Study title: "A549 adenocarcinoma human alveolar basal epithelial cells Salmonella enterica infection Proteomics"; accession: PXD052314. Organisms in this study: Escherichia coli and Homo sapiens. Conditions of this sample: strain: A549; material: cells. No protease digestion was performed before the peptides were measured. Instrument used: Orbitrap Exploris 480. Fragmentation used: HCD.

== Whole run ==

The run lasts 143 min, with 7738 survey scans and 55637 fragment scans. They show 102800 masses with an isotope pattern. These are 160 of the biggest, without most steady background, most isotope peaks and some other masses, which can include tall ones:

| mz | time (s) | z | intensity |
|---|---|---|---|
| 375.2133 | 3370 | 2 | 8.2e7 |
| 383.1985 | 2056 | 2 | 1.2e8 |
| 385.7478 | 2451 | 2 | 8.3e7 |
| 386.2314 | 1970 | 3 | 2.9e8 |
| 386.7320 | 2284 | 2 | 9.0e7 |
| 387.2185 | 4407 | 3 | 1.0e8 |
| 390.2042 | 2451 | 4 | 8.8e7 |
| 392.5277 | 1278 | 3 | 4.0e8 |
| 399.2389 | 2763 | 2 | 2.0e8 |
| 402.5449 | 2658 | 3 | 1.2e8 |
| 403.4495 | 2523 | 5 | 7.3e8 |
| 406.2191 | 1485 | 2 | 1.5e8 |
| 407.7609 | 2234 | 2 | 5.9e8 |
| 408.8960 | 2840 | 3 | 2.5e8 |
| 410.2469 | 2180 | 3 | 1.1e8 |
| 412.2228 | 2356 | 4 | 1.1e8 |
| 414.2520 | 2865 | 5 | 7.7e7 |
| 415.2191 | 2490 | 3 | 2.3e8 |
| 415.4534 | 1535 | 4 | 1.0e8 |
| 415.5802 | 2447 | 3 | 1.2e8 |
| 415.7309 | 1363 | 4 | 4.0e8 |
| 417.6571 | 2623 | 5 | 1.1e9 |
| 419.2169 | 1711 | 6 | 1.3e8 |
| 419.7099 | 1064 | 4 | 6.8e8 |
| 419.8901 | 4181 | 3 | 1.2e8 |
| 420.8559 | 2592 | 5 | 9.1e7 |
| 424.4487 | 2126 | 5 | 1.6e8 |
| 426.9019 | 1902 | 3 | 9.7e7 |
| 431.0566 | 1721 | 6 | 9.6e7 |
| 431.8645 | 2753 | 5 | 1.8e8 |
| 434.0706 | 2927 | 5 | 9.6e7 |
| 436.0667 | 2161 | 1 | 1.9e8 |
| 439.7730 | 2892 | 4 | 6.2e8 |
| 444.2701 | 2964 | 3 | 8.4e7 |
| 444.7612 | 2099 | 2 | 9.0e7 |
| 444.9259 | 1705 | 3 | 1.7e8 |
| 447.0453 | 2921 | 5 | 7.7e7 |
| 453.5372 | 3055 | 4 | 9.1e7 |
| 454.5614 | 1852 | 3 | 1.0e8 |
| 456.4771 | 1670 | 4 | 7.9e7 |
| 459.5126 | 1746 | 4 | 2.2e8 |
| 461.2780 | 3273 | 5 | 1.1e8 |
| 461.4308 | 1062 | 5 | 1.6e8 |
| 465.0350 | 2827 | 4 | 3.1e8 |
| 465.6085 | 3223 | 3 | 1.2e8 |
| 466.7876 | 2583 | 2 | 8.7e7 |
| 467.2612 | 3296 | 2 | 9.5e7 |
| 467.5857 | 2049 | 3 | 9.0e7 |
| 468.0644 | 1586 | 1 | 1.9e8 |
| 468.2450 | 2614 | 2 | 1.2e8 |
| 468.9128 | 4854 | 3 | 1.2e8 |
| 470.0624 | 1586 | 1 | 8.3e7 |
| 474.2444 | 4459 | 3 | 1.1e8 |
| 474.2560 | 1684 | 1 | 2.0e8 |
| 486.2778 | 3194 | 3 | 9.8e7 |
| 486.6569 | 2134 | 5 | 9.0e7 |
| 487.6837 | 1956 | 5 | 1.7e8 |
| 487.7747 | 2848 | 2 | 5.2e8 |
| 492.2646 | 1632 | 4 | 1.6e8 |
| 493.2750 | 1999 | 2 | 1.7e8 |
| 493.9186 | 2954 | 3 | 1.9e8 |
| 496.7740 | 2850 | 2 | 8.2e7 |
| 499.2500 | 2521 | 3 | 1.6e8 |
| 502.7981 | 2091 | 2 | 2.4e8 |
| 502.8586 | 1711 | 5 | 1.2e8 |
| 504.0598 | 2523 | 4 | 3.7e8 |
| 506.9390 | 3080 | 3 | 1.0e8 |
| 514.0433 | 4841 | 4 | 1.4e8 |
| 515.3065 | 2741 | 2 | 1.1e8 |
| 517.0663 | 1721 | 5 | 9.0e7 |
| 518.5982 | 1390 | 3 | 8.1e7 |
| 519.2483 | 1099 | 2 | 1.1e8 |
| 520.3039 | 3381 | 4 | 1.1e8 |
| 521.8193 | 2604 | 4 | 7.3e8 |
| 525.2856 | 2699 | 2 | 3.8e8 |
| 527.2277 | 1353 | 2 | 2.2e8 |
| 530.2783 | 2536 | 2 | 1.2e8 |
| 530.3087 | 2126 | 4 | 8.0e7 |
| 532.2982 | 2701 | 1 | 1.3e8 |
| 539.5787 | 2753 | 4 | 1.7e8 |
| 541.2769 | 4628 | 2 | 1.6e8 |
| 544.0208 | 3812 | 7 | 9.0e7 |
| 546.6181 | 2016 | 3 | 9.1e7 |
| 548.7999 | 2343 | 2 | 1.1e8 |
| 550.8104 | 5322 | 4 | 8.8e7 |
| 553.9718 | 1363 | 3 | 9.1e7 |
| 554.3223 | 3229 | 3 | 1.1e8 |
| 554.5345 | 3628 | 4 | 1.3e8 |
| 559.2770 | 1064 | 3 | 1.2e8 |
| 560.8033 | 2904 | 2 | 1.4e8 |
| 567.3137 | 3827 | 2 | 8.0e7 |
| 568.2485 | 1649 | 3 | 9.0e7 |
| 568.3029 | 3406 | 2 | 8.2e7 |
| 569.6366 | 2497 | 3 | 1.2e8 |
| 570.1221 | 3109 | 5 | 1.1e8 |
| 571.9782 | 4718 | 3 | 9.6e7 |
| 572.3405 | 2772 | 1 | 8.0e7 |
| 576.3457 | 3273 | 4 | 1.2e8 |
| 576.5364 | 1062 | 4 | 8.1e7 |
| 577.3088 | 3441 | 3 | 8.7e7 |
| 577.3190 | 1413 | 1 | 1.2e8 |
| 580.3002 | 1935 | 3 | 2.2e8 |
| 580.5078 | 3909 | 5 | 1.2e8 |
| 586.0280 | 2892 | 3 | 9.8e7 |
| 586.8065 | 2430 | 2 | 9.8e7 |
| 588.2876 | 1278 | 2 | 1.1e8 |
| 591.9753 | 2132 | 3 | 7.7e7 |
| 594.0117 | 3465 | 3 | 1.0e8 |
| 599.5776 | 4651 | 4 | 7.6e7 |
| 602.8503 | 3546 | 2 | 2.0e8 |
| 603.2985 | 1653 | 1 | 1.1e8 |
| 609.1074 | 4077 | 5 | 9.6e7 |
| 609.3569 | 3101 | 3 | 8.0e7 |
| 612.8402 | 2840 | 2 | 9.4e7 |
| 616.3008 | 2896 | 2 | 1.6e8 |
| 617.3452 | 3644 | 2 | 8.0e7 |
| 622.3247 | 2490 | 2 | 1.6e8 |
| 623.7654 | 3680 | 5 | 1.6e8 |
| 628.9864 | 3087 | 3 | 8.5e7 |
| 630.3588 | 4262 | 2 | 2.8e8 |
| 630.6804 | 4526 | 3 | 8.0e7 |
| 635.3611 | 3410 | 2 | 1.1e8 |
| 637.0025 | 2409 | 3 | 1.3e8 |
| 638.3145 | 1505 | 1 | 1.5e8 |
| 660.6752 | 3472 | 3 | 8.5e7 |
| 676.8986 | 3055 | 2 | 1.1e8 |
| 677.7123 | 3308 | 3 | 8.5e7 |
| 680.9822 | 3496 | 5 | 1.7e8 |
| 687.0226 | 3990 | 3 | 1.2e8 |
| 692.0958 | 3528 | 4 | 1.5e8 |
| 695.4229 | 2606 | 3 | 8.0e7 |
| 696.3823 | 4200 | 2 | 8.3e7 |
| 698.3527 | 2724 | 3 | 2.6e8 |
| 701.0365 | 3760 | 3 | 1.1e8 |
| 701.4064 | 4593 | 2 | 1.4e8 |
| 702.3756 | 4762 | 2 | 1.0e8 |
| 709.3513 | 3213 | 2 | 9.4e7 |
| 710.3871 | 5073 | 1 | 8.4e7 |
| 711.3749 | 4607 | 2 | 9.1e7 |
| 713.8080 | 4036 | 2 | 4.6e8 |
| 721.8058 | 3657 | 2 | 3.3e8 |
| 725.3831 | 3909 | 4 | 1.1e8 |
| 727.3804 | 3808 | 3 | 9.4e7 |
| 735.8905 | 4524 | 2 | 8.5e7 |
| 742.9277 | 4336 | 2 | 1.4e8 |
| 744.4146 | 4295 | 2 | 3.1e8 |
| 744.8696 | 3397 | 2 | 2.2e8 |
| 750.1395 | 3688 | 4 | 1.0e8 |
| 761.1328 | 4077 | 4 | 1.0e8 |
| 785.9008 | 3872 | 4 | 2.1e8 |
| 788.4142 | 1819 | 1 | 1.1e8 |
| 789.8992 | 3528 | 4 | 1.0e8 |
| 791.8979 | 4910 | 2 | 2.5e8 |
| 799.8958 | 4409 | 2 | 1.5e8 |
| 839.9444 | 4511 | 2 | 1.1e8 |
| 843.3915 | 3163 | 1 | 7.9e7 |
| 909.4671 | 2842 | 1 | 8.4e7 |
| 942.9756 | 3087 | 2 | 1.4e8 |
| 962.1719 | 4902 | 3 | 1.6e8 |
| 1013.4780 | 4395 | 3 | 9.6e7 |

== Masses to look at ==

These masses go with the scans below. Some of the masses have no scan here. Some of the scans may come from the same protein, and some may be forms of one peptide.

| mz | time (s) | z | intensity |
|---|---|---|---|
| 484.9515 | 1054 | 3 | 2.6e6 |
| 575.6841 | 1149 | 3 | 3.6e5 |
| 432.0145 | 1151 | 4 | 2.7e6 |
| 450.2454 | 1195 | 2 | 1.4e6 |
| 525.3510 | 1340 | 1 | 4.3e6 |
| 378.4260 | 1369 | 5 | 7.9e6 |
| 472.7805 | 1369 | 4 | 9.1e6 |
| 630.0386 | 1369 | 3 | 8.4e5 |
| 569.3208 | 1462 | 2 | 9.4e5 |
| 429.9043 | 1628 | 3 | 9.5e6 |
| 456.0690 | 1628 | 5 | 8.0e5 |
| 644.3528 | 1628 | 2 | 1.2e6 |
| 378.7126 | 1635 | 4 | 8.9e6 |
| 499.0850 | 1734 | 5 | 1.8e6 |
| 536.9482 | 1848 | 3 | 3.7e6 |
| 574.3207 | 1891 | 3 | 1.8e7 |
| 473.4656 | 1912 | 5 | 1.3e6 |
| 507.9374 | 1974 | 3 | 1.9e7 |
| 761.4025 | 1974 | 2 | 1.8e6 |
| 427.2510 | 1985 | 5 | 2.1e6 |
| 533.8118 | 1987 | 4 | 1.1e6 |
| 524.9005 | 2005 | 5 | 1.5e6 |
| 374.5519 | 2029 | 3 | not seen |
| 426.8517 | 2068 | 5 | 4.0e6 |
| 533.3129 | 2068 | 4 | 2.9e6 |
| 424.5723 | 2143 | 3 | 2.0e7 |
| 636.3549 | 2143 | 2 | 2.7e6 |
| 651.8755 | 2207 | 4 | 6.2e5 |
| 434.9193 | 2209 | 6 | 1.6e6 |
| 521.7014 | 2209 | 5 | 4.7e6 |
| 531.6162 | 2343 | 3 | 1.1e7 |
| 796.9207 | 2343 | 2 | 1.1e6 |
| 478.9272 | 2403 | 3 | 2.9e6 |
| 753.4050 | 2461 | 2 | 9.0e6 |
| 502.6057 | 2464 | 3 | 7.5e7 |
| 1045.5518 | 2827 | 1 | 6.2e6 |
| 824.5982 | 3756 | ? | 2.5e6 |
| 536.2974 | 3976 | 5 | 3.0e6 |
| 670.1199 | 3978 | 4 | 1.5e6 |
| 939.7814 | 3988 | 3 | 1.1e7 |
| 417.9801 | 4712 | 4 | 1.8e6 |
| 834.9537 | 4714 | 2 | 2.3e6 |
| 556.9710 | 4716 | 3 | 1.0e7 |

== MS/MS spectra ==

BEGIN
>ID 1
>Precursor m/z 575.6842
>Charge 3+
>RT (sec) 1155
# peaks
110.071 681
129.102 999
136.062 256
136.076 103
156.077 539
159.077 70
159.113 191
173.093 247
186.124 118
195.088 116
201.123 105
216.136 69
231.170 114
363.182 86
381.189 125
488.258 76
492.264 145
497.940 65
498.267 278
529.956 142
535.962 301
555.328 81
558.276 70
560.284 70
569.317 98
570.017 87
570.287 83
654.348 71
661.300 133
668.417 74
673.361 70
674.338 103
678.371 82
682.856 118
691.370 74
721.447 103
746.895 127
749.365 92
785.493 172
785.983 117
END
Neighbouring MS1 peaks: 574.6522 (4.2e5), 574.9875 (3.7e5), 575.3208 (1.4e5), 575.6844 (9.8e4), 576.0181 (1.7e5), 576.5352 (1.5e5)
Matched peaks:
  110.071 imm H
  156.077 y_1
  159.077 b_2
  555.328 y_5
  570.017 precursor-NH3³⁺
  668.417 y_6
  673.361 b_7
  721.447 b_14²⁺
  785.493 b_15²⁺
Candidates:
- ASSKDAIKKKLTGIKH - very likely, 90%

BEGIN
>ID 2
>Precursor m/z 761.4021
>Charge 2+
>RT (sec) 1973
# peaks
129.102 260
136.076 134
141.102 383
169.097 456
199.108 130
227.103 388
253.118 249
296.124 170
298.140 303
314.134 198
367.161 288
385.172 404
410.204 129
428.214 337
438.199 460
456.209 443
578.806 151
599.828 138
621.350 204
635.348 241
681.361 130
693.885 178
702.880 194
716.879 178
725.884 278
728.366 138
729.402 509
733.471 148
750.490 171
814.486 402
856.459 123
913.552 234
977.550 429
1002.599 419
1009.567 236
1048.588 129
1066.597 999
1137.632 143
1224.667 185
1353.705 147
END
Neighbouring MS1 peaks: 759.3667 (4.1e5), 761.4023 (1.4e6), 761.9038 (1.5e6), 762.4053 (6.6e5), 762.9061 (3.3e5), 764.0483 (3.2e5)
Matched peaks:
  136.076 imm Y
  141.102 a_2
  169.097 b_2
  199.108 int(PE-CO)
  227.103 int(PE)
  253.118 y_2
  296.124 int(PES-H2O)
  298.140 b_3
  314.134 int(PES)
  367.161 b_4-H2O
  385.172 b_4
  428.214 a_5
  438.199 b_5-H2O
  456.209 b_5
  578.806 b_11²⁺
  635.348 b_12²⁺
  693.885 y_13-CH4SO²⁺
  716.879 b_13²⁺
  725.884 y_13²⁺
  728.366 y_6
  729.402 precursor-CH4SO²⁺
  856.459 y_7
  1002.599 y_9-CH4SO
  1009.567 b_10
  1048.588 y_9-H2O
  1066.597 y_9
  1137.632 y_10
  1224.667 y_11
  1353.705 y_12
Candidates:
- APESAPLKSKM(ox)IYA - near certain, 99%

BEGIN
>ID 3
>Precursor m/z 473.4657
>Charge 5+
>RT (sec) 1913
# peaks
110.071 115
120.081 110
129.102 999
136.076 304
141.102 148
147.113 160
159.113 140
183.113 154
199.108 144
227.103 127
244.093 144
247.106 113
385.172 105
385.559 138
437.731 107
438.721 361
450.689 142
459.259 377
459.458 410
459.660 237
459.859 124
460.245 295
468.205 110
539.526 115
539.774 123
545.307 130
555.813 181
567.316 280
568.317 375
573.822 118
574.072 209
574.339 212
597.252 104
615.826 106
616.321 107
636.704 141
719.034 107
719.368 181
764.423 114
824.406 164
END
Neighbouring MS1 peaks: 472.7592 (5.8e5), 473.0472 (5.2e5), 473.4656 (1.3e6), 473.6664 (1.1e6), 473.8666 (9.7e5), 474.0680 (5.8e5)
Matched peaks:
  129.102 y_1-H2O
  136.076 imm Y
  141.102 a_2
  147.113 y_1
  385.172 b_4
  459.259 y_21⁵⁺
  459.458 y_21⁵⁺ isotope
  459.660 y_21⁵⁺ 2nd isotope
  459.859 y_21⁵⁺ 3rd isotope
  555.813 y_10²⁺
  636.704 y_17³⁺
Candidates:
- APESAPLKSKMIYASSKDAIKK - toss-up, 60%

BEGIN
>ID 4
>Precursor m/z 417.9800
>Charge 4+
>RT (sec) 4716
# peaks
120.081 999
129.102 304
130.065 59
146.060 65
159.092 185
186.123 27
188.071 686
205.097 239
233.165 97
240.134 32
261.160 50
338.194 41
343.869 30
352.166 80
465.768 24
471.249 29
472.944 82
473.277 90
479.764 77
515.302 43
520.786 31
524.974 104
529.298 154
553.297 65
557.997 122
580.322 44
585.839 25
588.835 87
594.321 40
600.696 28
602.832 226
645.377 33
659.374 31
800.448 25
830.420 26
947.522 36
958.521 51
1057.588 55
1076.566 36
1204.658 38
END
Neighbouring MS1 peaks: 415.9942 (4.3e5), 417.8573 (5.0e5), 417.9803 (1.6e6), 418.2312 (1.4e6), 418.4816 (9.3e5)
Matched peaks:
  120.081 imm F
  159.092 imm W
  205.097 y_1
  233.165 int(FI-CO)
  240.134 b_2-H2O
  261.160 int(FI)
  352.166 y_2
  471.249 b_8-NH3²⁺
  473.277 b_4
  479.764 b_8²⁺
  520.786 b_9-NH3²⁺
  529.298 b_9²⁺
  594.321 b_10-NH3²⁺
  602.832 b_10²⁺
  659.374 b_11²⁺
  958.521 b_8
  1057.588 b_9
  1204.658 b_10
Candidates:
- KESKKEDLVFIFW - near certain, 99%

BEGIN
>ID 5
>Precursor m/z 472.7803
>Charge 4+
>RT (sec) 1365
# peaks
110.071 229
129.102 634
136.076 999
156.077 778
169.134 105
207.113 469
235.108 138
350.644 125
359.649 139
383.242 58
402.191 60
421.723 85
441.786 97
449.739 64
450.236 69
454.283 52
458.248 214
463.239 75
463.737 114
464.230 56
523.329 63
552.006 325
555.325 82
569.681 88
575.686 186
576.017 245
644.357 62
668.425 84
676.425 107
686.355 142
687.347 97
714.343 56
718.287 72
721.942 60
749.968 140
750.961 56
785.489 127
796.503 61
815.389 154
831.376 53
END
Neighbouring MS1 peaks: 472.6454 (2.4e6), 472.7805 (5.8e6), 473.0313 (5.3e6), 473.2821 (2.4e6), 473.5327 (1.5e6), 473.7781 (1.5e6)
Matched peaks:
  110.071 imm H
  136.076 imm Y
  156.077 y_1
  207.113 a_2
  235.108 b_2
  552.006 y_15³⁺
  555.325 y_5
  575.686 y_16³⁺
  576.017 y_16³⁺ isotope
  676.425 y_12²⁺
  796.503 y_7
Candidates:
- YASSKDAIKKKLTGIKH - very likely, 90%

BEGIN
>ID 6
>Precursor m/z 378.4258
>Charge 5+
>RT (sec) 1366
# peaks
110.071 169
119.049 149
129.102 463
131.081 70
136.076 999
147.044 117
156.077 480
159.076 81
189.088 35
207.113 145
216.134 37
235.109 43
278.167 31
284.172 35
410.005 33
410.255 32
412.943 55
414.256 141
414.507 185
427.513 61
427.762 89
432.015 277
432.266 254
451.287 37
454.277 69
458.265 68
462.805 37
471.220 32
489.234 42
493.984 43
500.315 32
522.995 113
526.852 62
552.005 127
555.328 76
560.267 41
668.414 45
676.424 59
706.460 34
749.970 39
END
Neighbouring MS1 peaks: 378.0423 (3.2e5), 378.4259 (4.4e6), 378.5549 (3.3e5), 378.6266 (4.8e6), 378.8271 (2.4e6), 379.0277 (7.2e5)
Same neutral mass as scan 5, in a different charge state and at about the same time. The peaks in common include scan 5's b_2, y_1, y_5, y_12²⁺ and y_15³⁺.
Matched peaks:
  110.071 imm H
  131.081 int(AS-CO)
  136.076 imm Y
  156.077 y_1
  159.076 int(AS)
  207.113 a_2
  216.134 int(SK)
  235.109 b_2
  278.167 y_5²⁺
  284.172 y_2
  412.943 y_11³⁺
  451.287 y_12³⁺
  454.277 y_4
  462.805 y_8²⁺
  493.984 y_13³⁺
  522.995 y_14³⁺
  526.852 y_9²⁺
  552.005 y_15³⁺
  555.328 y_5
  668.414 y_6
  676.424 y_12²⁺
Candidates:
- YASSKDAIKKKLTGIKH - near certain, 99%

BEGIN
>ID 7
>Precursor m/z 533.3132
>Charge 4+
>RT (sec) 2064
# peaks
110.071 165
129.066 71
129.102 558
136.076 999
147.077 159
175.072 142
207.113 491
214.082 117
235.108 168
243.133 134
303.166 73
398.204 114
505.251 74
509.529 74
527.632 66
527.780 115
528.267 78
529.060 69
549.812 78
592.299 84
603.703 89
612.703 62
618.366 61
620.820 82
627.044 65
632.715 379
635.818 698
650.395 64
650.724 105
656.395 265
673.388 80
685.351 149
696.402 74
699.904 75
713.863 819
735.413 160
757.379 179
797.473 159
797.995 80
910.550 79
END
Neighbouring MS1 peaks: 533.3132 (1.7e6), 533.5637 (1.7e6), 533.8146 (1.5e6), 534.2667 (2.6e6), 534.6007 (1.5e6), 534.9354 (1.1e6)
Compared with scan 6, the neutral mass is about 242.13 Da heavier. Recurring here: that scan's b_2. Shifted by that mass, divided by the ion's charge: scan 6's y_1 to 398.204 (y_3 here), y_4 to 696.402 (y_6 here), y_14³⁺ to 603.703 (y_16³⁺ here), y_15³⁺ to 632.715 (y_17³⁺ here).
Matched peaks:
  110.071 imm H
  136.076 imm Y
  147.077 int(SS-CO)
  175.072 int(SS)
  207.113 a_2
  235.108 b_2
  243.133 y_2-H2O
  303.166 int(SSK)
  398.204 y_3
  529.060 precursor-NH3⁴⁺
  603.703 y_16³⁺
  632.715 y_17³⁺
  656.395 y_18³⁺
  696.402 y_6
Candidates:
- YASSKDAIKKKLTGIKHEL - very likely, 90%

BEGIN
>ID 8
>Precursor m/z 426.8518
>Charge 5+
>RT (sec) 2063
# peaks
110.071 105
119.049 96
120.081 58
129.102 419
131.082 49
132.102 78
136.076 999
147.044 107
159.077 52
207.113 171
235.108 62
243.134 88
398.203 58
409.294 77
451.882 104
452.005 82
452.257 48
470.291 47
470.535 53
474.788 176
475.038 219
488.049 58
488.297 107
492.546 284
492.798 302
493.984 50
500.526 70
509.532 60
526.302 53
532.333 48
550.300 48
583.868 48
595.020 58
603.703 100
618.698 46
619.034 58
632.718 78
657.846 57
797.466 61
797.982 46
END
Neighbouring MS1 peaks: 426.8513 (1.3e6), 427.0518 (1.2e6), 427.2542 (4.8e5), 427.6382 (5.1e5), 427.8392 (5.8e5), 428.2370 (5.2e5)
Same neutral mass as scan 7, in a different charge state and at about the same time. The peaks in common include scan 7's b_2, y_3, y_16³⁺ and y_17³⁺.
Matched peaks:
  110.071 imm H
  132.102 y_1
  136.076 imm Y
  207.113 a_2
  235.108 b_2
  243.134 y_2-H2O
  398.203 y_3
  526.302 y_4
  583.868 y_10²⁺
  603.703 y_16³⁺
  632.718 y_17³⁺
  797.466 y_7
Candidates:
- YASSKDAIKKKLTGIKHEL - very likely, 90%

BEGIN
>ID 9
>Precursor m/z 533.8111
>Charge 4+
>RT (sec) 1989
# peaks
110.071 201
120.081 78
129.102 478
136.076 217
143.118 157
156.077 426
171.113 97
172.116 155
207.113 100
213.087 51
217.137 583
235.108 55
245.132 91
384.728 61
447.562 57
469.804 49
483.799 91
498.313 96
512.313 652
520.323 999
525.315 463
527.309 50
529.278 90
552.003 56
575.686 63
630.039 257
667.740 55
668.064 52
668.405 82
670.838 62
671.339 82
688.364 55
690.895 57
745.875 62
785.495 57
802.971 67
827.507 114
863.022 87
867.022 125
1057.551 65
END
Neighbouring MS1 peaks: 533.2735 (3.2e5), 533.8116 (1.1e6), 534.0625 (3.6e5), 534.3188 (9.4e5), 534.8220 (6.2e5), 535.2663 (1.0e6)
Compared with scan 6, this peptide measures about 244.12 Da heavier. Shared peaks include that scan's y_1, y_6 and y_15³⁺.
Matched peaks:
  110.071 imm H
  136.076 imm Y
  156.077 y_1
  217.137 a_2
  245.132 b_2
  552.003 y_15³⁺
  575.686 y_16³⁺
  630.039 y_17³⁺
  667.740 y_18³⁺
  668.405 y_6
  827.507 y_15²⁺
  863.022 y_16²⁺
Candidates:
- MIYASSKDAIKKKLTGIKH - very likely, 90%

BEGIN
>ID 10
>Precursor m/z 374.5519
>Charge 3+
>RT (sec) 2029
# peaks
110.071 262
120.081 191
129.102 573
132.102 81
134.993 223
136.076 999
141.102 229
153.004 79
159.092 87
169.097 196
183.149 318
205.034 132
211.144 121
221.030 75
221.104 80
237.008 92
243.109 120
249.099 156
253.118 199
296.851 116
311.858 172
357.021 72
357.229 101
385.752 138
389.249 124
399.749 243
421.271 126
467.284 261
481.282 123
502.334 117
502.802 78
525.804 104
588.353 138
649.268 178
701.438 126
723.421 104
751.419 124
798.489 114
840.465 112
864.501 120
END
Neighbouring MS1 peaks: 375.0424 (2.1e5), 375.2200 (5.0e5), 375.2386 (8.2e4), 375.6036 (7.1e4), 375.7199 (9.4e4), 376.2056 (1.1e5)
Relative to scan 2, the neutral mass is about 400.16 Da lighter. The peaks in common include scan 2's b_2 and y_2. Moved by the same mass, divided by the ion's charge: that scan's y_13²⁺ to 525.804 (y_9²⁺ here).
Matched peaks:
  136.076 imm Y
  141.102 a_2
  169.097 b_2
  253.118 y_2
  525.804 y_9²⁺
  840.465 y_7
Candidates:
- APLKSKMIYA - very likely, 90%

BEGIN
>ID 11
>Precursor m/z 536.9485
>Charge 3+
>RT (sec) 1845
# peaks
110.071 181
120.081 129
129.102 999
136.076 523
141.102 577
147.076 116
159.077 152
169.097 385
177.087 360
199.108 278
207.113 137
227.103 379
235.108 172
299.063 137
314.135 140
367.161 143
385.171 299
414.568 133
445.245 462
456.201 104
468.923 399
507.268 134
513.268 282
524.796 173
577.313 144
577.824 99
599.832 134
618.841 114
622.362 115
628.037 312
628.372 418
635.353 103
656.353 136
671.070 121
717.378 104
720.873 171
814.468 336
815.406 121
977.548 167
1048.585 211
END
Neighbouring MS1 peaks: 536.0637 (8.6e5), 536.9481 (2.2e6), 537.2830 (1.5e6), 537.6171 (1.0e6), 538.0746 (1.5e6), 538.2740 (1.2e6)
Relative to scan 2, the neutral mass is about 87.03 Da heavier. Recurring here: scan 2's b_2, b_4 and b_12²⁺. Moved by the same mass: that scan's y_6 to 815.406 (y_7 here).
Matched peaks:
  136.076 imm Y
  141.102 a_2
  159.077 y_2-H2O
  169.097 b_2
  177.087 y_2
  314.135 int(PES)
  367.161 b_4-H2O
  385.171 b_4
  513.268 y_14³⁺
  577.313 y_10²⁺
  635.353 b_12²⁺
  656.353 y_12²⁺
  720.873 y_13²⁺
  815.406 y_7
Candidates:
- APESAPLKSKM(ox)IYAS - near certain, 99%

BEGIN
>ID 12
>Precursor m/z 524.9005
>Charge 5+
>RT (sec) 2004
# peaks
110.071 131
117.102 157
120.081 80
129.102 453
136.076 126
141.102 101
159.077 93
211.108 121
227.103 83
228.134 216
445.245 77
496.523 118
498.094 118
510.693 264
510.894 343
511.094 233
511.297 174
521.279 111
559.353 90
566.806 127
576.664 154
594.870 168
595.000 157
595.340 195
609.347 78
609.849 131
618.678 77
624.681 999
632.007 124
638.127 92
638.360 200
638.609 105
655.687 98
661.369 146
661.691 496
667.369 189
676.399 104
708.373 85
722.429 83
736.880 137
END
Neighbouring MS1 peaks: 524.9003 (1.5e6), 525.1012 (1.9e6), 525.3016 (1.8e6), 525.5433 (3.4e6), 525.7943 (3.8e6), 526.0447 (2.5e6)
Matched peaks:
  136.076 imm Y
  141.102 a_2
  510.693 y_23⁵⁺
  510.894 y_23⁵⁺ isotope
  511.094 y_23⁵⁺ 2nd isotope
  511.297 y_23⁵⁺ 3rd isotope
  559.353 y_10²⁺
  594.870 y_11²⁺
  676.399 y_12²⁺
  708.373 b_13-NH3²⁺
  722.429 y_19³⁺
Candidates:
- APESAPLKSKM(ox)IYASSKDAIKKKL - toss-up, 60%

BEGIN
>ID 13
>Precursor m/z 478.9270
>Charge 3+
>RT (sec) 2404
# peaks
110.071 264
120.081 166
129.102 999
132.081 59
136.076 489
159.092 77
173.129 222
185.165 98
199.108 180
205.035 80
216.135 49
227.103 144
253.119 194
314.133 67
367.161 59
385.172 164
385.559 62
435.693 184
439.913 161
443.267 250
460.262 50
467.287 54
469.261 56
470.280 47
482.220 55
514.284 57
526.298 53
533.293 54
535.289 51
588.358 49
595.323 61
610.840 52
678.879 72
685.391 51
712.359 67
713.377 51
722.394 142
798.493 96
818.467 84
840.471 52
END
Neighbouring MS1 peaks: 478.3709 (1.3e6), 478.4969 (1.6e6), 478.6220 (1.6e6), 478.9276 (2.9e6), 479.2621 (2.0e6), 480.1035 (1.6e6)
Against scan 10, the neutral mass is about 313.13 Da heavier. The peaks in common include scan 10's y_2 and y_7. Shifted by that mass: scan 10's b_2 to 482.220 (b_5 here).
Matched peaks:
  136.076 imm Y
  199.108 a_2
  227.103 b_2
  253.119 y_2
  314.133 b_3
  367.161 b_4-H2O
  385.172 b_4
  460.262 int(SKMI)
  482.220 b_5
  535.289 b_10²⁺
  712.359 y_6
  840.471 y_7
Candidates:
- PESAPLKSKMIYA - near certain, 99%

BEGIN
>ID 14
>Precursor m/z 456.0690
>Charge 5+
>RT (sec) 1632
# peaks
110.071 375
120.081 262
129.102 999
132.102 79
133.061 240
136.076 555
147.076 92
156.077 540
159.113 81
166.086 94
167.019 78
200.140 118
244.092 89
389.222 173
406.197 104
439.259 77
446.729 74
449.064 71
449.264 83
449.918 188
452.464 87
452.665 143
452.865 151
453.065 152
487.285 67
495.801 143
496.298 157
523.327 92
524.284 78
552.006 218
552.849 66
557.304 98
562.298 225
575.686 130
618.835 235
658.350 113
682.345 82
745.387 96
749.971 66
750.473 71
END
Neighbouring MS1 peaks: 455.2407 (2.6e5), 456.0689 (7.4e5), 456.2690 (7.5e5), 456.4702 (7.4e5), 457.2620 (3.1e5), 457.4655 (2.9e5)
Compared with scan 9, the neutral mass is about 144.09 Da heavier. The peaks in common include that scan's y_1, y_15³⁺ and y_16³⁺. Moved by the same mass: that scan's b_2 to 389.222 (b_3 here).
Matched peaks:
  110.071 imm H
  136.076 imm Y
  156.077 y_1
  389.222 b_3
  452.464 precursor-H2O⁵⁺
  452.665 precursor-NH3⁵⁺
  452.865 precursor-NH3⁵⁺ isotope
  453.065 precursor-NH3⁵⁺ 2nd isotope
  552.006 y_15³⁺
  575.686 y_16³⁺
Candidates:
- KM(ox)IYASSKDAIKKKLTGIKH - toss-up, 60%

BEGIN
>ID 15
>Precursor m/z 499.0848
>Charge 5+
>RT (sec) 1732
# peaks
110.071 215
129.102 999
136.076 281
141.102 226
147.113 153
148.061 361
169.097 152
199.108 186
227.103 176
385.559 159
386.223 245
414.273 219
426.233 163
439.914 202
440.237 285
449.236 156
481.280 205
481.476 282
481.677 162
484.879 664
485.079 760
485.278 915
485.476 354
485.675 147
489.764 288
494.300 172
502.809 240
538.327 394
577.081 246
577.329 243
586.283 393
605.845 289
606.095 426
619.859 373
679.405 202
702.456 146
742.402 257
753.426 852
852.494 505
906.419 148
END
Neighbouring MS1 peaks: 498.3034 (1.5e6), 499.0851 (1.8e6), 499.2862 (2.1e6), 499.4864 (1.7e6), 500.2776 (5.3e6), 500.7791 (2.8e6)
Matched peaks:
  129.102 y_1-H2O
  136.076 imm Y
  141.102 a_2
  147.113 y_1
  169.097 b_2
  484.879 y_22⁵⁺
  485.079 y_22⁵⁺ isotope
  485.278 y_22⁵⁺ 2nd isotope
  485.476 y_22⁵⁺ 3rd isotope
  494.300 y_9-NH3²⁺
  502.809 y_9²⁺
  538.327 y_10²⁺
  619.859 y_11²⁺
  679.405 y_18³⁺
  702.456 y_6
Candidates:
- APESAPLKSKMIYASSKDAIKKK - very likely, 90%

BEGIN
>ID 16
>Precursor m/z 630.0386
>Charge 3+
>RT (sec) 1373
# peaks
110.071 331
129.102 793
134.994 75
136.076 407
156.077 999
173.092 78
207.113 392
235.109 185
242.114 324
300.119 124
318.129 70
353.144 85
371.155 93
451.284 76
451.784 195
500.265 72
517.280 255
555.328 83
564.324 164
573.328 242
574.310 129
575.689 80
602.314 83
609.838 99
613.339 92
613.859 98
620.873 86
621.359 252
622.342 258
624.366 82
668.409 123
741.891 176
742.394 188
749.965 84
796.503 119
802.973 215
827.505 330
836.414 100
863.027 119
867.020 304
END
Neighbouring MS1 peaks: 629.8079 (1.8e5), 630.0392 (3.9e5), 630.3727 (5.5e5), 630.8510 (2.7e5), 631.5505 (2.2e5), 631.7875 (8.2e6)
Same neutral mass as scan 6, in a different charge state and at about the same time. Shared peaks include scan 6's b_2, y_1, y_5 and y_6.
Matched peaks:
  110.071 imm H
  136.076 imm Y
  156.077 y_1
  207.113 a_2
  235.109 b_2
  555.328 y_5
  575.689 y_16³⁺
  624.366 precursor-NH3³⁺
  668.409 y_6
  796.503 y_7
  802.973 b_15²⁺
  827.505 y_15²⁺
  836.414 b_8
  863.027 y_16²⁺
  867.020 b_16²⁺
Candidates:
- YASSKDAIKKKLTGIKH - near certain, 99%

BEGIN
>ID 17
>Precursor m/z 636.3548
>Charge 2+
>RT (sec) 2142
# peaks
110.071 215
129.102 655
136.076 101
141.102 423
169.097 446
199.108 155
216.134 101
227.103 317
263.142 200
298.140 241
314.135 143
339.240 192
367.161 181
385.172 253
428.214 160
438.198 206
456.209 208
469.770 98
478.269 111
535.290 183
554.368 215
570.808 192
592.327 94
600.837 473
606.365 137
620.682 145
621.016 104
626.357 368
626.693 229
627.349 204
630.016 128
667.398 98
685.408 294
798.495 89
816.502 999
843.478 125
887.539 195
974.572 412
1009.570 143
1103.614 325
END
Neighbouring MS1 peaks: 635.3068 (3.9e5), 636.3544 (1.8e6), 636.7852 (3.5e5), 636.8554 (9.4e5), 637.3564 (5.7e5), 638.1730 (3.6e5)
Relative to scan 2, the neutral mass is about 250.09 Da lighter. The peaks in common include scan 2's b_2, b_3, b_4, b_5 and b_10. Shifted by that mass: that scan's y_6 to 478.269 (y_4 here), y_7 to 606.365 (y_5 here), y_9 to 816.502 (y_7 here), y_10 to 887.539 (y_8 here), y_11 to 974.572 (y_9 here).
Matched peaks:
  141.102 a_2
  169.097 b_2
  199.108 int(PE-CO)
  216.134 int(KS)
  227.103 int(PE)
  263.142 y_2
  298.140 b_3
  314.135 int(PES)
  339.240 int(PLK)
  367.161 b_4-H2O
  385.172 b_4
  428.214 a_5
  438.198 b_5-H2O
  456.209 b_5
  478.269 y_4
  554.368 int(PLKSK)
  570.808 b_11²⁺
  592.327 y_11-NH3²⁺
  600.837 y_11²⁺
  606.365 y_5
  627.349 precursor-H2O²⁺
  685.408 int(PLKSKM)
  798.495 y_7-H2O
  816.502 y_7
  887.539 y_8
  974.572 y_9
  1009.570 b_10
  1103.614 y_10
Candidates:
- APESAPLKSKMI - near certain, 99%

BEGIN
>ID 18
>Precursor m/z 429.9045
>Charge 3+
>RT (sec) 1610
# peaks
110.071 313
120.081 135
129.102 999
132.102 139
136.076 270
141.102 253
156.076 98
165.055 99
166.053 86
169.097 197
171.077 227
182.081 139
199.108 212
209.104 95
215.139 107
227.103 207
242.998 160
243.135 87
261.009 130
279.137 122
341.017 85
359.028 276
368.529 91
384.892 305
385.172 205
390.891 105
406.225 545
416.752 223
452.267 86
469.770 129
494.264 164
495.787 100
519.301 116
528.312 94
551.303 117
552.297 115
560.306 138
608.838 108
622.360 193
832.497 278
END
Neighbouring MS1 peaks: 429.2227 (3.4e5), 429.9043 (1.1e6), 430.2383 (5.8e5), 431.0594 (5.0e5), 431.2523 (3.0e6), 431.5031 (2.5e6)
Relative to scan 17, the neutral mass is about 16.00 Da heavier. Shared peaks include scan 17's b_2 and b_4. Moved by the same mass, divided by the ion's charge: that scan's y_2 to 279.137, y_4 to 494.264, y_5 to 622.360, y_7 to 832.497, y_11²⁺ to 608.838.
Matched peaks:
  132.102 y_1
  141.102 a_2
  169.097 b_2
  215.139 y_2-CH4SO
  279.137 y_2
  385.172 b_4
  406.225 y_11³⁺
  416.752 y_7²⁺
  452.267 y_8²⁺
  494.264 y_4
  495.787 y_9²⁺
  528.312 y_10-CH4SO²⁺
  551.303 y_10-H2O²⁺
  560.306 y_10²⁺
  608.838 y_11²⁺
  622.360 y_5
  832.497 y_7
Candidates:
- APESAPLKSKM(ox)I - near certain, 99%

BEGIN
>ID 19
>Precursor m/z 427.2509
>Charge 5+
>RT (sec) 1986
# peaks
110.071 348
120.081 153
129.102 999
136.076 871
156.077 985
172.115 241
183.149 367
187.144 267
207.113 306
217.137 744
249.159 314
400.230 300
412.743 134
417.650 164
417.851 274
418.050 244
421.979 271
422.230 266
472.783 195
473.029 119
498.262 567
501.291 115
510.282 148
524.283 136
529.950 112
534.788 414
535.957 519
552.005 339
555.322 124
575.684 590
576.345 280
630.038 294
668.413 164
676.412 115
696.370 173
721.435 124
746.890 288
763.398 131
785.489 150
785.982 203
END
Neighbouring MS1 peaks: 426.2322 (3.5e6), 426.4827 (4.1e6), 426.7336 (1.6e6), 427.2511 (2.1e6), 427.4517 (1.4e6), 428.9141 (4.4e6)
The same neutral mass as scan 9, in a different charge state and at about the same time. Shared peaks include scan 9's y_1, y_6, y_15³⁺, y_16³⁺ and y_17³⁺.
Matched peaks:
  110.071 imm H
  136.076 imm Y
  156.077 y_1
  217.137 a_2
  552.005 y_15³⁺
  555.322 y_5
  575.684 y_16³⁺
  630.038 y_17³⁺
  668.413 y_6
Candidates:
- MIYASSKDAIKKKLTGIKH - very likely, 90%

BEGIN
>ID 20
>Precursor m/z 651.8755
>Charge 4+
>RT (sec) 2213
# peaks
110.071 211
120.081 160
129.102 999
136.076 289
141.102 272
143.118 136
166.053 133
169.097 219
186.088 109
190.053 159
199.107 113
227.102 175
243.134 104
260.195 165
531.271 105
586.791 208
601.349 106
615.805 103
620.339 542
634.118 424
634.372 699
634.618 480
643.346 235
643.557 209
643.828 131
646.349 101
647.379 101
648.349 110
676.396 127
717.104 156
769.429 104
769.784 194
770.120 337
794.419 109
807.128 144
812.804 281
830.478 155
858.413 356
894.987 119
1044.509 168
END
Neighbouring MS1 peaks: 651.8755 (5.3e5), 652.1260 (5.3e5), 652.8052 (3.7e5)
Relative to scan 15, this peptide measures about 113.09 Da heavier. The peaks in common include that scan's b_2. Moved by the same mass, divided by the ion's charge: that scan's y_1 to 260.195 (y_2 here), y_11²⁺ to 676.396 (y_12²⁺ here), y_18³⁺ to 717.104 (y_19³⁺ here).
Matched peaks:
  136.076 imm Y
  141.102 a_2
  169.097 b_2
  260.195 y_2
  634.118 y_23⁴⁺
  634.372 y_23⁴⁺ isotope
  634.618 y_23⁴⁺ 2nd isotope
  647.379 precursor-H2O⁴⁺
  676.396 y_12²⁺
  717.104 y_19³⁺
  769.784 y_21³⁺
  770.120 y_21³⁺ isotope
  812.804 y_22³⁺
Candidates:
- APESAPLKSKMIYASSKDAIKKKL - toss-up, 60%

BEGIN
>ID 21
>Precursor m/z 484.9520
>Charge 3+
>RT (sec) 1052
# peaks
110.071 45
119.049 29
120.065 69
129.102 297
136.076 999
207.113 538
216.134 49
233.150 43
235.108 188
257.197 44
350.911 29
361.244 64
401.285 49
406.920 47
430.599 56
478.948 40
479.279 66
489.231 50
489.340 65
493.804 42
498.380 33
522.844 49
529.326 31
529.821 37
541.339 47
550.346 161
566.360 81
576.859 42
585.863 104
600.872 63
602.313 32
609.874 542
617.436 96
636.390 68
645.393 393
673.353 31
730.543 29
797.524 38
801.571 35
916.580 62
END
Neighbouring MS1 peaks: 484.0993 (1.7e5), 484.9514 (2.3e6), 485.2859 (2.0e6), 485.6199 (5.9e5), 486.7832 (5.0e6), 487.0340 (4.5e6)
Relative to scan 5, this peptide measures about 435.26 Da lighter. The peaks in common include that scan's b_2. Shifted by that mass, divided by the ion's charge: scan 5's y_5 to 120.065 (y_1 here), y_7 to 361.244 (y_3 here), y_15³⁺ to 406.920 (y_11³⁺ here), y_16³⁺ to 430.599 (y_12³⁺ here).
Matched peaks:
  120.065 y_1
  136.076 imm Y
  207.113 a_2
  216.134 int(SK)
  233.150 y_2
  235.108 b_2
  257.197 int(KK)
  361.244 y_3
  401.285 y_7²⁺
  406.920 y_11³⁺
  430.599 y_12³⁺
  478.948 precursor-H2O³⁺
  479.279 precursor-NH3³⁺
  489.340 y_4
  498.380 int(IKKK)
  522.844 y_9²⁺
  566.360 y_10²⁺
  600.872 y_11-H2O²⁺
  609.874 y_11²⁺
  617.436 y_5
  636.390 y_12-H2O²⁺
  645.393 y_12²⁺
  916.580 y_8
Candidates:
- YASSKDAIKKKLT - near certain, 99%

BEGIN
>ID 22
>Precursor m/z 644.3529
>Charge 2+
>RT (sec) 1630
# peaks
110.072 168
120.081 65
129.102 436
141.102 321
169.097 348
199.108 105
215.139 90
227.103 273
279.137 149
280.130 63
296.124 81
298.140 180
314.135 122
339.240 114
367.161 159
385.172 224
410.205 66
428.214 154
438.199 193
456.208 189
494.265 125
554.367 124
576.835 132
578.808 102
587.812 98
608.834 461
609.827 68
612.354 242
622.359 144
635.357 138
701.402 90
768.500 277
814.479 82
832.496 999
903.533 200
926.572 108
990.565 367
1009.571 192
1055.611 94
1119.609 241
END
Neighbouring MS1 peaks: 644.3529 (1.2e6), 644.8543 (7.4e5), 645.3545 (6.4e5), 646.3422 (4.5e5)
The same neutral mass as scan 18, at another charge and at about the same time. Shared peaks include that scan's b_2, b_4, y_2, y_4, y_5, y_7 and y_11²⁺.
Matched peaks:
  141.102 a_2
  169.097 b_2
  199.108 int(PE-CO)
  215.139 y_2-CH4SO
  227.103 int(PE)
  279.137 y_2
  280.130 b_3-H2O
  296.124 int(PES-H2O)
  298.140 b_3
  314.135 int(PES)
  339.240 int(PLK)
  367.161 b_4-H2O
  385.172 b_4
  428.214 a_5
  438.199 b_5-H2O
  456.208 b_5
  494.265 y_4
  554.367 int(PLKSK)
  576.835 y_11-CH4SO²⁺
  578.808 b_11²⁺
  608.834 y_11²⁺
  612.354 precursor-CH4SO²⁺
  622.359 y_5
  701.402 int(PLKSKM(ox))
  768.500 y_7-CH4SO
  814.479 y_7-H2O
  832.496 y_7
  903.533 y_8
  926.572 y_9-CH4SO
  990.565 y_9
  1009.571 b_10
  1055.611 y_10-CH4SO
  1119.609 y_10
Candidates:
- APESAPLKSKM(ox)I - near certain, 99%

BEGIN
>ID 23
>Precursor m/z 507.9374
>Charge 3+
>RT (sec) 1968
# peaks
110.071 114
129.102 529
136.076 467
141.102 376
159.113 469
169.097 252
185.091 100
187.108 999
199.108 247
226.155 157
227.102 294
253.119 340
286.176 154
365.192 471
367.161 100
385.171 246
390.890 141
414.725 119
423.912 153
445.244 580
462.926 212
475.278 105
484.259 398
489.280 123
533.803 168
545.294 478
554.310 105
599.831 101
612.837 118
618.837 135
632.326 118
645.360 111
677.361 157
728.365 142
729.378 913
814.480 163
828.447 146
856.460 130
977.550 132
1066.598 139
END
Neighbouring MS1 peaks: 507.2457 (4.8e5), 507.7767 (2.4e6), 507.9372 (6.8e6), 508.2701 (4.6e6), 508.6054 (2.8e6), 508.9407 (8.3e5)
Same neutral mass as scan 2, at another charge and at about the same time. Shared peaks include that scan's b_2, b_4, y_2, y_6, y_7 and y_9.
Matched peaks:
  136.076 imm Y
  141.102 a_2
  169.097 b_2
  253.119 y_2
  367.161 b_4-H2O
  385.171 b_4
  484.259 y_13³⁺
  533.803 y_9²⁺
  612.837 y_11²⁺
  645.360 y_12-CH4SO²⁺
  677.361 y_12²⁺
  728.365 y_6
  856.460 y_7
  1066.598 y_9
Candidates:
- APESAPLKSKM(ox)IYA - near certain, 99%

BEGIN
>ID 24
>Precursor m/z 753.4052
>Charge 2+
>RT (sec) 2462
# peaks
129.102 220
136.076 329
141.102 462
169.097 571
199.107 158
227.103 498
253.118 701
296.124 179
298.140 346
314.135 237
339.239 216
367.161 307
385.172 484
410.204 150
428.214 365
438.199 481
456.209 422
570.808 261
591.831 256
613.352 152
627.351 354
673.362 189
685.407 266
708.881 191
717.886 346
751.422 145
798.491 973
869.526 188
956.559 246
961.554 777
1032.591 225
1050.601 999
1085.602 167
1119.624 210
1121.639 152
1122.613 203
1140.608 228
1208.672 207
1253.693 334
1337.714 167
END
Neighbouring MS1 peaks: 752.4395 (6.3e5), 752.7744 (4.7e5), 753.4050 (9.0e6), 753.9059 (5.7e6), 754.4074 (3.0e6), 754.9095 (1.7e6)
Relative to scan 2, this peptide measures about 15.99 Da lighter. Recurring here: that scan's b_2, b_3, b_4, b_5 and y_2. Shifted by that mass, divided by the ion's charge: that scan's b_11²⁺ to 570.808, b_12²⁺ to 627.351, b_13²⁺ to 708.881, y_9 to 1050.601, y_10 to 1121.639.
Matched peaks:
  136.076 imm Y
  141.102 a_2
  169.097 b_2
  199.107 int(PE-CO)
  227.103 int(PE)
  253.118 y_2
  296.124 int(PES-H2O)
  298.140 b_3
  314.135 int(PES)
  339.239 int(PLK)
  367.161 b_4-H2O
  385.172 b_4
  428.214 a_5
  438.199 b_5-H2O
  456.209 b_5
  570.808 b_11²⁺
  627.351 b_12²⁺
  685.407 int(PLKSKM)
  708.881 b_13²⁺
  717.886 y_13²⁺
  1032.591 y_9-H2O
  1050.601 y_9
  1121.639 y_10
  1140.608 b_11
  1208.672 y_11
  1253.693 b_12
  1337.714 y_12
Candidates:
- APESAPLKSKMIYA - near certain, 99%

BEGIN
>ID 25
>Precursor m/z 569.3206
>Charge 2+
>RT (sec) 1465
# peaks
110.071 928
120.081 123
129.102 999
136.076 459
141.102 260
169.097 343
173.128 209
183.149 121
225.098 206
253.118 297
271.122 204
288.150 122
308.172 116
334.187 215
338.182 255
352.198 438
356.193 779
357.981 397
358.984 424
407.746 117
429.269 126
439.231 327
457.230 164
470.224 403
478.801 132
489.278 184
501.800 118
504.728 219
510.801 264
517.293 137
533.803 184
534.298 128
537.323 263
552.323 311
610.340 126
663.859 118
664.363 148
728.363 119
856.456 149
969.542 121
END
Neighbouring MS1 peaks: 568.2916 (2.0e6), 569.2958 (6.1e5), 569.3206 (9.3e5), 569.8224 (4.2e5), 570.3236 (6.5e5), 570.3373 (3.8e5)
Against scan 10, the neutral mass is about 15.99 Da heavier. The peaks in common include that scan's b_2 and y_2. Shifted by that mass, divided by the ion's charge: scan 10's y_7 to 856.456, y_9²⁺ to 533.803.
Matched peaks:
  136.076 imm Y
  141.102 a_2
  169.097 b_2
  253.118 y_2
  501.800 y_9-CH4SO²⁺
  533.803 y_9²⁺
  537.323 precursor-CH4SO²⁺
  664.363 y_6-CH4SO
  728.363 y_6
  856.456 y_7
  969.542 y_8
Candidates:
- APLKSKM(ox)IYA - near certain, 99%

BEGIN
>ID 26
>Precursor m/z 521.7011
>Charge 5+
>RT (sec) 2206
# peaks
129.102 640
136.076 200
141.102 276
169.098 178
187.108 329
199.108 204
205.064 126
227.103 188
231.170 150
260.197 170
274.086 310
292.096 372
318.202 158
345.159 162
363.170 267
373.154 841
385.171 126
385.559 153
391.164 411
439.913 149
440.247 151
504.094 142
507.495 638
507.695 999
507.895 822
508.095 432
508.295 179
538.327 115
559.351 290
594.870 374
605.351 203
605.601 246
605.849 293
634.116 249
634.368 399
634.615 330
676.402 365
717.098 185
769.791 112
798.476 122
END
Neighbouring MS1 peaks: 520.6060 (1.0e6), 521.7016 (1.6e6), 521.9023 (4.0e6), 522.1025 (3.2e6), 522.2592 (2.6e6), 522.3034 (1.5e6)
Relative to scan 15, this peptide measures about 113.08 Da heavier. The peaks in common include scan 15's b_2. Shifted by that mass, divided by the ion's charge: scan 15's y_1 to 260.197 (y_2 here), y_9²⁺ to 559.351 (y_10²⁺ here), y_10²⁺ to 594.870 (y_11²⁺ here), y_11²⁺ to 676.402 (y_12²⁺ here), y_18³⁺ to 717.098 (y_19³⁺ here).
Matched peaks:
  136.076 imm Y
  141.102 a_2
  169.098 b_2
  260.197 y_2
  385.171 b_4
  507.495 y_23⁵⁺
  507.695 y_23⁵⁺ isotope
  507.895 y_23⁵⁺ 2nd isotope
  508.095 y_23⁵⁺ 3rd isotope
  559.351 y_10²⁺
  594.870 y_11²⁺
  676.402 y_12²⁺
  717.098 y_19³⁺
  769.791 y_21³⁺
Candidates:
- APESAPLKSKMIYASSKDAIKKKL - very likely, 90%

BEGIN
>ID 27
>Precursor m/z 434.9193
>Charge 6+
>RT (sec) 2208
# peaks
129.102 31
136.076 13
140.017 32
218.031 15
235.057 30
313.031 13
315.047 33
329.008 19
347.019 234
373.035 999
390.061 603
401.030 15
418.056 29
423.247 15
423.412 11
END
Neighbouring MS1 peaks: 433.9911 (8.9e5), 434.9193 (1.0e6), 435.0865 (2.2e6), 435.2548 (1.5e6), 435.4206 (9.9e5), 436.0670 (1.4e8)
Matched peaks:
  136.076 imm Y
Candidates:
- APESAPLKSKMIYASSKDAIKKKL - toss-up, 60%

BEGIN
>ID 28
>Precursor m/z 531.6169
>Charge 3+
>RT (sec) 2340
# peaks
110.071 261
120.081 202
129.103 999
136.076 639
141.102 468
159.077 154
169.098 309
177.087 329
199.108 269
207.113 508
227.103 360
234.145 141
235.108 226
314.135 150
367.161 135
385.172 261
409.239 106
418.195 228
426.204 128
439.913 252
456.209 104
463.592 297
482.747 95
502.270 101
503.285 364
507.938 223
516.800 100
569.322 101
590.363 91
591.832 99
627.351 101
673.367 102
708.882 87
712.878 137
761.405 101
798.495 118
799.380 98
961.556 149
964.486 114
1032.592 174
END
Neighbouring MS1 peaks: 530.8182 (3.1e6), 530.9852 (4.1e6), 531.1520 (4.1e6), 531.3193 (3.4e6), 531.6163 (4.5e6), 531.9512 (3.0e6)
Compared with scan 11, this peptide measures about 15.99 Da lighter. The peaks in common include scan 11's b_2, b_4 and y_2. Moved by the same mass, divided by the ion's charge: that scan's b_12²⁺ to 627.351, y_10²⁺ to 569.322, y_13²⁺ to 712.878, y_14³⁺ to 507.938.
Matched peaks:
  136.076 imm Y
  141.102 a_2
  159.077 y_2-H2O
  169.098 b_2
  177.087 y_2
  314.135 int(PES)
  367.161 b_4-H2O
  385.172 b_4
  456.209 b_5
  507.938 y_14³⁺
  569.322 y_10²⁺
  627.351 b_12²⁺
  708.882 b_13²⁺
  712.878 y_13²⁺
  761.405 y_14²⁺
Candidates:
- APESAPLKSKMIYAS - very likely, 90%

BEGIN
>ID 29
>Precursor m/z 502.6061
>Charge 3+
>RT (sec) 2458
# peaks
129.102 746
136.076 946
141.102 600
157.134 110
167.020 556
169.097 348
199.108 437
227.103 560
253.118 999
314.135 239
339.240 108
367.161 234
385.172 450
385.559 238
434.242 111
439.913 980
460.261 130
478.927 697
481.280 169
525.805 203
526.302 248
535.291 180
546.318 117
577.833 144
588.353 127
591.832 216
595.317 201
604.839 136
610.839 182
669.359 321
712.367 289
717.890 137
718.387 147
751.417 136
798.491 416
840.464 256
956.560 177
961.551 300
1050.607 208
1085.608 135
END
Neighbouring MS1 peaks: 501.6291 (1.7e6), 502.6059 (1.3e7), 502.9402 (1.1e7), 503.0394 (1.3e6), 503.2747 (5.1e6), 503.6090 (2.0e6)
Same neutral mass as scan 24, at another charge and at about the same time. Shared peaks include that scan's b_2, b_4, y_2, y_9 and y_13²⁺.
Matched peaks:
  136.076 imm Y
  141.102 a_2
  169.097 b_2
  253.118 y_2
  314.135 int(PES)
  339.240 int(PLK)
  367.161 b_4-H2O
  385.172 b_4
  460.261 int(SKMI)
  478.927 y_13³⁺
  525.805 y_9²⁺
  604.839 y_11²⁺
  669.359 y_12²⁺
  712.367 y_6
  717.890 y_13²⁺
  718.387 y_13²⁺ isotope
  840.464 y_7
  1050.607 y_9
Candidates:
- APESAPLKSKMIYA - near certain, 99%

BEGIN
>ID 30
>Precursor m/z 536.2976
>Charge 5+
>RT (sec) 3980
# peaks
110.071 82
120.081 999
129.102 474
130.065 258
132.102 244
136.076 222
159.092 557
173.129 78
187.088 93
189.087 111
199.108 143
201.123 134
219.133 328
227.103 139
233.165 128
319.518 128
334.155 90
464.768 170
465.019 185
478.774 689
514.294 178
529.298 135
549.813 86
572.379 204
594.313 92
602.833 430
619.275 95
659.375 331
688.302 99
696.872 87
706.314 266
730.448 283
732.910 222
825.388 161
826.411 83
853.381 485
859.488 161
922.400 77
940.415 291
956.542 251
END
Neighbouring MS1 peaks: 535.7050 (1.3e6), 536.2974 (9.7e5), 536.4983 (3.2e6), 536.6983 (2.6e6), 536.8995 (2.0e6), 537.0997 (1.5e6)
Relative to scan 4, the neutral mass is about 1008.56 Da heavier. The peaks in common include scan 4's b_9²⁺, b_10²⁺ and b_11²⁺.
Matched peaks:
  120.081 imm F
  129.102 y_1-H2O
  159.092 imm W
  199.108 int(PE-CO)
  227.103 int(PE)
  319.518 y_9³⁺
  334.155 int(FW)
  478.774 y_9²⁺
  514.294 y_10²⁺
  529.298 b_9²⁺
  572.379 y_5
  594.313 b_10-NH3²⁺
  602.833 b_10²⁺
  659.375 b_11²⁺
  730.448 y_7
  732.910 b_12²⁺
  859.488 y_8
  956.542 y_9
Candidates:
- KESKKEDLVFIFWAPESAPLKSK - very likely, 90%

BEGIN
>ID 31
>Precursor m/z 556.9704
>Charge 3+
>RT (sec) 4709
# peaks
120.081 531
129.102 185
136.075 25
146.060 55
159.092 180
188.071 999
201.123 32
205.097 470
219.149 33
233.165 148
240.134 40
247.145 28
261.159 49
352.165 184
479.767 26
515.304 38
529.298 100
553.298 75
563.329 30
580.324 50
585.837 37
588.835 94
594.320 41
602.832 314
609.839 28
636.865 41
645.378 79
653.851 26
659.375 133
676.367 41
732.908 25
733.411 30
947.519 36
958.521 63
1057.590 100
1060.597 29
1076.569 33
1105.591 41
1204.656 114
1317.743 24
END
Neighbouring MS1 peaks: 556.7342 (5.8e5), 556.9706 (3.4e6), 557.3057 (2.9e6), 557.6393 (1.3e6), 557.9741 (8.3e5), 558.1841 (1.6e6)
The same neutral mass as scan 4, at another charge and at about the same time. Recurring here: scan 4's b_8²⁺, b_9, b_9²⁺, b_10, b_10²⁺, b_11²⁺, y_1 and y_2.
Matched peaks:
  120.081 imm F
  159.092 imm W
  205.097 y_1
  219.149 int(VF-CO)
  233.165 int(FI-CO)
  240.134 b_2-H2O
  247.145 int(VF)
  261.159 int(FI)
  352.165 y_2
  479.767 b_8²⁺
  529.298 b_9²⁺
  594.320 b_10-NH3²⁺
  602.832 b_10²⁺
  659.375 b_11²⁺
  732.908 b_12²⁺
  733.411 b_12²⁺ isotope
  958.521 b_8
  1057.590 b_9
  1204.656 b_10
  1317.743 b_11
Candidates:
- KESKKEDLVFIFW - very likely, 90%

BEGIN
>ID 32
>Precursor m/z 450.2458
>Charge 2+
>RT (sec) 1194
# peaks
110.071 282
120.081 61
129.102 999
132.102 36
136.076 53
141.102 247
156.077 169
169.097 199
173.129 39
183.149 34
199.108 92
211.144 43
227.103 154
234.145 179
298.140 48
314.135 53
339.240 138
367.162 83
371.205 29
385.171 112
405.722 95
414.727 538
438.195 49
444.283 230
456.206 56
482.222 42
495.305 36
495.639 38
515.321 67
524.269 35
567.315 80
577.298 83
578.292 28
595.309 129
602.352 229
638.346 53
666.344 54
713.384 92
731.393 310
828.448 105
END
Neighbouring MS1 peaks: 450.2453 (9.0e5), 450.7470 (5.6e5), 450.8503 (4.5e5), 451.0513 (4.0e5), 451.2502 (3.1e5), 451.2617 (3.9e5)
Compared with scan 17, the neutral mass is about 372.22 Da lighter. Recurring here: that scan's b_2, b_3, b_4 and b_5. Shifted by that mass: scan 17's y_5 to 234.145 (y_2 here), y_7 to 444.283 (y_4 here), y_8 to 515.321 (y_5 here), y_9 to 602.352 (y_6 here), y_10 to 731.393 (y_7 here).
Matched peaks:
  141.102 a_2
  169.097 b_2
  183.149 int(PL-CO)
  199.108 int(PE-CO)
  211.144 int(PL)
  227.103 int(PE)
  234.145 y_2
  298.140 b_3
  314.135 int(PES)
  339.240 int(PLK)
  367.162 b_4-H2O
  385.171 b_4
  405.722 y_8-H2O²⁺
  414.727 y_8²⁺
  438.195 b_5-H2O
  444.283 y_4
  456.206 b_5
  482.222 int(PESAP)
  515.321 y_5
  595.309 int(PESAPL)
  602.352 y_6
  666.344 b_7
  713.384 y_7-H2O
  731.393 y_7
  828.448 y_8
Candidates:
- APESAPLKS - near certain, 99%

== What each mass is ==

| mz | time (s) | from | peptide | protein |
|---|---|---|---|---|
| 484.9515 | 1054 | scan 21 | YASSKDAIKKKLT | CFL1 |
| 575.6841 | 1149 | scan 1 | ASSKDAIKKKLTGIKH | CFL1 |
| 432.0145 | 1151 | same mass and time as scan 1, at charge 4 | ASSKDAIKKKLTGIKH | CFL1 |
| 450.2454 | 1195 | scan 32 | APESAPLKS | CFL1 (or a close relative) |
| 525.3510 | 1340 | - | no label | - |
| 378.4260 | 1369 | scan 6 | YASSKDAIKKKLTGIKH | CFL1 |
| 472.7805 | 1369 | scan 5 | YASSKDAIKKKLTGIKH | CFL1 |
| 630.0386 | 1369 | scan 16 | YASSKDAIKKKLTGIKH | CFL1 |
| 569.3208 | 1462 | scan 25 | APLKSKM(ox)IYA | CFL1 (or a close relative) |
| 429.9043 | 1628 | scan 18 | APESAPLKSKM(ox)I | CFL1 (or a close relative) |
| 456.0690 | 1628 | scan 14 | KM(ox)IYASSKDAIKKKLTGIKH (uncertain) | CFL1, if the peptide is right |
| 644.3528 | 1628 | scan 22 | APESAPLKSKM(ox)I | CFL1 (or a close relative) |
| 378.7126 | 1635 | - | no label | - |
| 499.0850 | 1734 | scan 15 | APESAPLKSKMIYASSKDAIKKK | CFL1 (or a close relative) |
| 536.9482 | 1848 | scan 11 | APESAPLKSKM(ox)IYAS | CFL1 (or a close relative) |
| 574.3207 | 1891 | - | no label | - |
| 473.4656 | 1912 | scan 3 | APESAPLKSKMIYASSKDAIKK (uncertain) | CFL1 (or a close relative), if the peptide is right |
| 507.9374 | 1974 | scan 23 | APESAPLKSKM(ox)IYA | CFL1 (or a close relative) |
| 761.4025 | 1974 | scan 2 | APESAPLKSKM(ox)IYA | CFL1 (or a close relative) |
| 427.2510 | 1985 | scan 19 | MIYASSKDAIKKKLTGIKH | CFL1 |
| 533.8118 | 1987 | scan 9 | MIYASSKDAIKKKLTGIKH | CFL1 |
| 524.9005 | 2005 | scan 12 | APESAPLKSKM(ox)IYASSKDAIKKKL (uncertain) | CFL1, if the peptide is right |
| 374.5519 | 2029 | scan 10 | APLKSKMIYA | CFL1 (or a close relative) |
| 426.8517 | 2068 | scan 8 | YASSKDAIKKKLTGIKHEL | CFL1 |
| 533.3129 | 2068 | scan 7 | YASSKDAIKKKLTGIKHEL | CFL1 |
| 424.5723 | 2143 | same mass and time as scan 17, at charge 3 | APESAPLKSKMI | CFL1 (or a close relative) |
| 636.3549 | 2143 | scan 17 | APESAPLKSKMI | CFL1 (or a close relative) |
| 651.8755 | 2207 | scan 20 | APESAPLKSKMIYASSKDAIKKKL (uncertain) | CFL1, if the peptide is right |
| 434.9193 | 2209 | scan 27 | APESAPLKSKMIYASSKDAIKKKL (uncertain) | CFL1, if the peptide is right |
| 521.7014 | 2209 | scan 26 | APESAPLKSKMIYASSKDAIKKKL | CFL1 |
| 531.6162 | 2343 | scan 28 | APESAPLKSKMIYAS | CFL1 (or a close relative) |
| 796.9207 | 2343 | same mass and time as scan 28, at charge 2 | APESAPLKSKMIYAS | CFL1 (or a close relative) |
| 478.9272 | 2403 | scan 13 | PESAPLKSKMIYA | CFL1 (or a close relative) |
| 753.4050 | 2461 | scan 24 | APESAPLKSKMIYA | CFL1 (or a close relative) |
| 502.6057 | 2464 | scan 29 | APESAPLKSKMIYA | CFL1 (or a close relative) |
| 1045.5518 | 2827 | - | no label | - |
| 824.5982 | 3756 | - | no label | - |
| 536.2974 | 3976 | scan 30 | KESKKEDLVFIFWAPESAPLKSK | CFL1 (or a close relative) |
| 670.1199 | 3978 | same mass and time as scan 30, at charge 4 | KESKKEDLVFIFWAPESAPLKSK | CFL1 (or a close relative) |
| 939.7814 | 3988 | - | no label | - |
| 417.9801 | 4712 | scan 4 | KESKKEDLVFIFW | CFL1 (or a close relative) |
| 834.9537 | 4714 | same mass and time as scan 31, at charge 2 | KESKKEDLVFIFW | CFL1 (or a close relative) |
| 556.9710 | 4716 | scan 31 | KESKKEDLVFIFW | CFL1 (or a close relative) |

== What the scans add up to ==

- Scans 1, 2, 4, 5, 6, 7, 8, 9, 10, 11, 13, 15, 16, 17, 18, 19, 21, 22, 23, 24, 25, 26, 28, 29, 30, 31 and 32: 15 peptides of Cofilin-1 (CFL1, P23528). These scans cover residues 92-135 of its 166 residues. 9 of the peptides could also come from a close relative. Scans 3, 12, 14, 20 and 27 may belong here too.